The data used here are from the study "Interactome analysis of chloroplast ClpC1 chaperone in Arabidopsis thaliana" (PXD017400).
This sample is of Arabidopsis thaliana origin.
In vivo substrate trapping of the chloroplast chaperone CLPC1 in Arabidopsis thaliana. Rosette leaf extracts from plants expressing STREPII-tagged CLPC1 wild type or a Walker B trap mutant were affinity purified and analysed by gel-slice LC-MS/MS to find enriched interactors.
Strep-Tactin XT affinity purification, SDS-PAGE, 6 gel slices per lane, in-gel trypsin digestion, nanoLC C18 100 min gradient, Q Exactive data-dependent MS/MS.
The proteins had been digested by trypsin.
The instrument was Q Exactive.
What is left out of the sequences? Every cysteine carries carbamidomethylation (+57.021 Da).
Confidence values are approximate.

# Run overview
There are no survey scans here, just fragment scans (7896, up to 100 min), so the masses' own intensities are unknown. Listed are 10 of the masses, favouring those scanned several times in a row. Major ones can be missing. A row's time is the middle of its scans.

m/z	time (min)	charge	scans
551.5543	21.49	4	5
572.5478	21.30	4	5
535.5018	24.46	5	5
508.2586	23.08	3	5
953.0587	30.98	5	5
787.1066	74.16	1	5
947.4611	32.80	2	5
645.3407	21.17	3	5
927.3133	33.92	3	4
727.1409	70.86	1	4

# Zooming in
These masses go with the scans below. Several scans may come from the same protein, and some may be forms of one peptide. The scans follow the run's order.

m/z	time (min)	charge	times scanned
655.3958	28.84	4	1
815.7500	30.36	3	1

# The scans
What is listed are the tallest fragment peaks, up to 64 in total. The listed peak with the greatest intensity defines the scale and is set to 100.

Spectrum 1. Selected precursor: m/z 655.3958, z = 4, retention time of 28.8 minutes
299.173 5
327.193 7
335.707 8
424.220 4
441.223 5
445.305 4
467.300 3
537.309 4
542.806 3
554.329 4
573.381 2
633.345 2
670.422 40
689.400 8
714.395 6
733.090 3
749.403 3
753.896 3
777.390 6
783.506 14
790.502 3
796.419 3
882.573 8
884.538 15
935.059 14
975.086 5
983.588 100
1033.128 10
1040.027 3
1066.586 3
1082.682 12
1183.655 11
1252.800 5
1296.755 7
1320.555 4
Peak labels: 445.305 -> y4, 573.381 -> y5 +Q, 670.422 -> y6 +P, 783.506 -> y7 +L, 882.573 -> y8 +V, 1082.682 -> y10 +SL, 1252.800 -> y12 +AV, 790.502 -> y16^2+, 884.538 -> y18^2+ +ST, 935.059 -> y19^2+ +T, 983.588 -> y20^2+ +P, 1033.128 -> y21^2+ +V, 554.329 -> b6, 975.086 -> b21^2+, 424.220 -> b5-17, 537.309 -> b6-17, 299.173 -> int ALN, 467.300 -> int PQLK
Possible sequences:
  AAALNIVPTSTGAAKAVSLVLPQLKGK [90%]
From: Glyceraldehyde-3-phosphate dehydrogenase GAPB, chloroplastic (GAPB, P25857)

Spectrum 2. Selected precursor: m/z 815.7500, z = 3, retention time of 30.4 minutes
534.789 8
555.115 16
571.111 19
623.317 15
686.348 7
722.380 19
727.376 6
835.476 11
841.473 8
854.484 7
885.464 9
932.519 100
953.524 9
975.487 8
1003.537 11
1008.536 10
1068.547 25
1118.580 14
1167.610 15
Peak labels: 623.317 -> y5, 722.380 -> y6 +V, 835.476 -> y7 +L, 932.519 -> y8 +P, 1003.537 -> y9 +A, 1118.580 -> y10 +D, 953.524 -> b10, 1068.547 -> b11 +D, 534.789 -> b11^2+, 1167.610 -> b12 +V
Possible sequences:
  AANGPMKGILDVCDAPLVSVDFR [90%]
From: Glyceraldehyde-3-phosphate dehydrogenase GAPB, chloroplastic (GAPB, P25857)

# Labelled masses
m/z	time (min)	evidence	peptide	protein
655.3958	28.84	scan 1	AAALNIVPTSTGAAKAVSLVLPQLKGK	GAPB
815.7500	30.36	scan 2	AANGPMKGILDVCDAPLVSVDFR	GAPB

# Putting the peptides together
- Scans 1 and 2: 2 peptides of Glyceraldehyde-3-phosphate dehydrogenase GAPB, chloroplastic (GAPB, P25857). These scans cover residues 283-309 and 348-370 of its 447 residues.